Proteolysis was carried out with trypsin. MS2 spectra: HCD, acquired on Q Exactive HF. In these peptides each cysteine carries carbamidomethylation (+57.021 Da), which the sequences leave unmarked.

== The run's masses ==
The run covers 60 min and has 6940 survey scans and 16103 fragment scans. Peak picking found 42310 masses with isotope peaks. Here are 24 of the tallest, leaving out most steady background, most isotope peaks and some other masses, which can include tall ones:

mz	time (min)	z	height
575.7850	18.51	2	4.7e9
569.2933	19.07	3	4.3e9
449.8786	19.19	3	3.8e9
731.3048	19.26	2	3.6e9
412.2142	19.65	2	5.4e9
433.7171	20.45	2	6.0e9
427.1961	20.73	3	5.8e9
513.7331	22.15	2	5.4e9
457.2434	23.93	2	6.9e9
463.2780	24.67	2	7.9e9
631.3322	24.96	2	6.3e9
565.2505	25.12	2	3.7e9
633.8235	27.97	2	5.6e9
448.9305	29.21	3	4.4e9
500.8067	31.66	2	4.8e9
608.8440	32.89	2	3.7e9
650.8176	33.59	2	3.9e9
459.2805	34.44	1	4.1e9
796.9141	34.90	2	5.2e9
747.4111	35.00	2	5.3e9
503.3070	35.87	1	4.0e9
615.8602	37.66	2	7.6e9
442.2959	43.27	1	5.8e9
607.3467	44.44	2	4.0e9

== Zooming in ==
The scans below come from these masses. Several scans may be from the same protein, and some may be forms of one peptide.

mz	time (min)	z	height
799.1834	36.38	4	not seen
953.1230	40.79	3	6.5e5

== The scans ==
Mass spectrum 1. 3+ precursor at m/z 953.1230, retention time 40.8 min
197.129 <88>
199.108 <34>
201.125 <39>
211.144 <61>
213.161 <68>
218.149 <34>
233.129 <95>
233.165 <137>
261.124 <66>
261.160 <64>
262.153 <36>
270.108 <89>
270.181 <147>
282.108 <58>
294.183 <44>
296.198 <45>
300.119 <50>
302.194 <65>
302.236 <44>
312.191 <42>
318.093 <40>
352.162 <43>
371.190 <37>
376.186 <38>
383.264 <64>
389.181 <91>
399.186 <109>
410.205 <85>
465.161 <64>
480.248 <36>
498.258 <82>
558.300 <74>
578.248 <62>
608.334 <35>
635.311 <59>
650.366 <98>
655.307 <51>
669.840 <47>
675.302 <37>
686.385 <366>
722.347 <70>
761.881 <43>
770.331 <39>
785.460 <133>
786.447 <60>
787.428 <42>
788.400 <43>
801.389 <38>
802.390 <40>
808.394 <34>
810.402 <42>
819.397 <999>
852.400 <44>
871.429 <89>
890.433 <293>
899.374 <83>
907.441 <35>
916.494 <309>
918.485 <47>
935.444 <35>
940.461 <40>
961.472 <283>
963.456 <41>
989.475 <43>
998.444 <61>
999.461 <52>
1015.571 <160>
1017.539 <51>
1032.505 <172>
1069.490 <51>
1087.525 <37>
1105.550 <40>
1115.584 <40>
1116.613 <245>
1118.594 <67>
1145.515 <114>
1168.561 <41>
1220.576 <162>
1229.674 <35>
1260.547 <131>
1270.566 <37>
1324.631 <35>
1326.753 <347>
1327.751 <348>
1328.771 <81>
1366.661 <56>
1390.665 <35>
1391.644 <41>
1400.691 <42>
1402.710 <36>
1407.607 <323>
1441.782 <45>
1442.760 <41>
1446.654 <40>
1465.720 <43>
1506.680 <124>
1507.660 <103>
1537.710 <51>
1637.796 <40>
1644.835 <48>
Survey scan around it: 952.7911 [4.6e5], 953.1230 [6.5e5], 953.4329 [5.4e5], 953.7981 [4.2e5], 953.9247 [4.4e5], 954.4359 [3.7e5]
Fragment matches: 262.15 = y2 | 635.31 = y7 | 722.35 = y8 | 819.40 = y9 | 410.21 = y9++ | 890.43 = y10 | 961.47 = y11 | 1032.51 = y12 | 1220.58 = y14 | 1390.67 = b14 | 1537.71 = b15 | 801.39 = y9-H2O | 1506.68 = y17-NH3 | 1391.64 = y29-NH3++ | 352.16 = b4-H2O | 810.40 = b16-NH3++ | 498.26 = int(PTVEA) | 802.39 = y9-H2O M+1
Peptide: GNPTVEAEVHLEGGFVGMAAAPSGASTGSR isolated at M+1 (0.40); alternatively GN(deam)PTVEAEVHLEGGFVGMAAAPSGASTGSR (0.30)

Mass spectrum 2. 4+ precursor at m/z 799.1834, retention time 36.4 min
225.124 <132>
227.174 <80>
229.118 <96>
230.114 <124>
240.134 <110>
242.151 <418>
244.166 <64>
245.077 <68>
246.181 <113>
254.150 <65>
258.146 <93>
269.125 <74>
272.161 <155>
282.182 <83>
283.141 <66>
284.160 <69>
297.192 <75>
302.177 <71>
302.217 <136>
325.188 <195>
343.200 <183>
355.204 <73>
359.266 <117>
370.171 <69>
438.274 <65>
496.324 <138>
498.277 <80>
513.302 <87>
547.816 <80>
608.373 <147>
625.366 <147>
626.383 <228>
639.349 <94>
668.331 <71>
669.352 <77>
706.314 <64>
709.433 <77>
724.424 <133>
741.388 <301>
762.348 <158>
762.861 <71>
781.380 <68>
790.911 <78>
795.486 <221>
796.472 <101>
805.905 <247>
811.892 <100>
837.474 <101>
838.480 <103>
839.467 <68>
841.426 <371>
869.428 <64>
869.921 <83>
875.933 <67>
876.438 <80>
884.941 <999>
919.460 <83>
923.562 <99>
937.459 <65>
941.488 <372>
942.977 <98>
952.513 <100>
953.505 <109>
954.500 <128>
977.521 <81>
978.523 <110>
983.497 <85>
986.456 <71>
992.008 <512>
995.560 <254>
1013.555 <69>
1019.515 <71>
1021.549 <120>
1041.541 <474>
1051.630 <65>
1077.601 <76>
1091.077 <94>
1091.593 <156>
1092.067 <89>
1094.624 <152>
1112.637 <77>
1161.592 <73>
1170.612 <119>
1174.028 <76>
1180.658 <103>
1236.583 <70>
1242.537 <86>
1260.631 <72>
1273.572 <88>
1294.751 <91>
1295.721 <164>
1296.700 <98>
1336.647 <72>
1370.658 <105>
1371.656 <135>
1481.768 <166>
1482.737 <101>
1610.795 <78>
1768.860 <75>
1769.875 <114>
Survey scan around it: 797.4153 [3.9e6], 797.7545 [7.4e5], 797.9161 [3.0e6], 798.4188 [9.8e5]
Fragment matches: 246.18 = y2 | 359.27 = y3 | 496.32 = y4 | 625.37 = y5 | 724.42 = y6 | 795.49 = y7 | 923.56 = y8 | 1051.63 = y9 | 1180.66 = y10 | 1481.77 = y13 | 741.39 = y13++ | 1610.80 = y14 | 805.91 = y14++ | 841.43 = y15++ | 1768.86 = y16 | 884.94 = y16++ | 941.49 = y17++ | 992.01 = y18++ | 1041.54 = y19++ | 1091.08 = y20++ | 242.15 = b2 | 343.20 = b3 | 513.30 = b5 | 626.38 = b6 | 1013.56 = b10 | 1112.64 = b11 | 983.50 = b28+++ | 639.35 = y11-H2O++ | 875.93 = y16-H2O++ | 876.44 = y16-NH3++ | 1161.59 = y22-NH3++ | 225.12 = b2-NH3 | 325.19 = b3-H2O | 438.27 = b4-H2O | 608.37 = b6-H2O | 709.43 = b7-H2O | 837.47 = b8-H2O | 838.48 = b8-NH3 | 995.56 = b10-H2O | 1094.62 = b11-H2O | 1294.75 = b13-H2O | 1295.72 = b13-NH3 | 229.12 = int(VE) | 230.11 = int(QT) | 240.13 = int(GTV-H2O) | 245.08 = int(ED) | 254.15 = int(TLG-H2O) | 258.15 = int(GTV) | 272.16 = int(TLG) | 1769.88 = y16 M+1
Peptide: LQTLGLTQGTVVTISAEGEDEQKAVEHLVK (0.99)

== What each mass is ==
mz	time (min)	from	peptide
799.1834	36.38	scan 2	LQTLGLTQGTVVTISAEGEDEQKAVEHLVK
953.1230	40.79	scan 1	GNPTVEAEVHLEGGFVGMAAAPSGASTGSR isolated at M+1 (only a guess)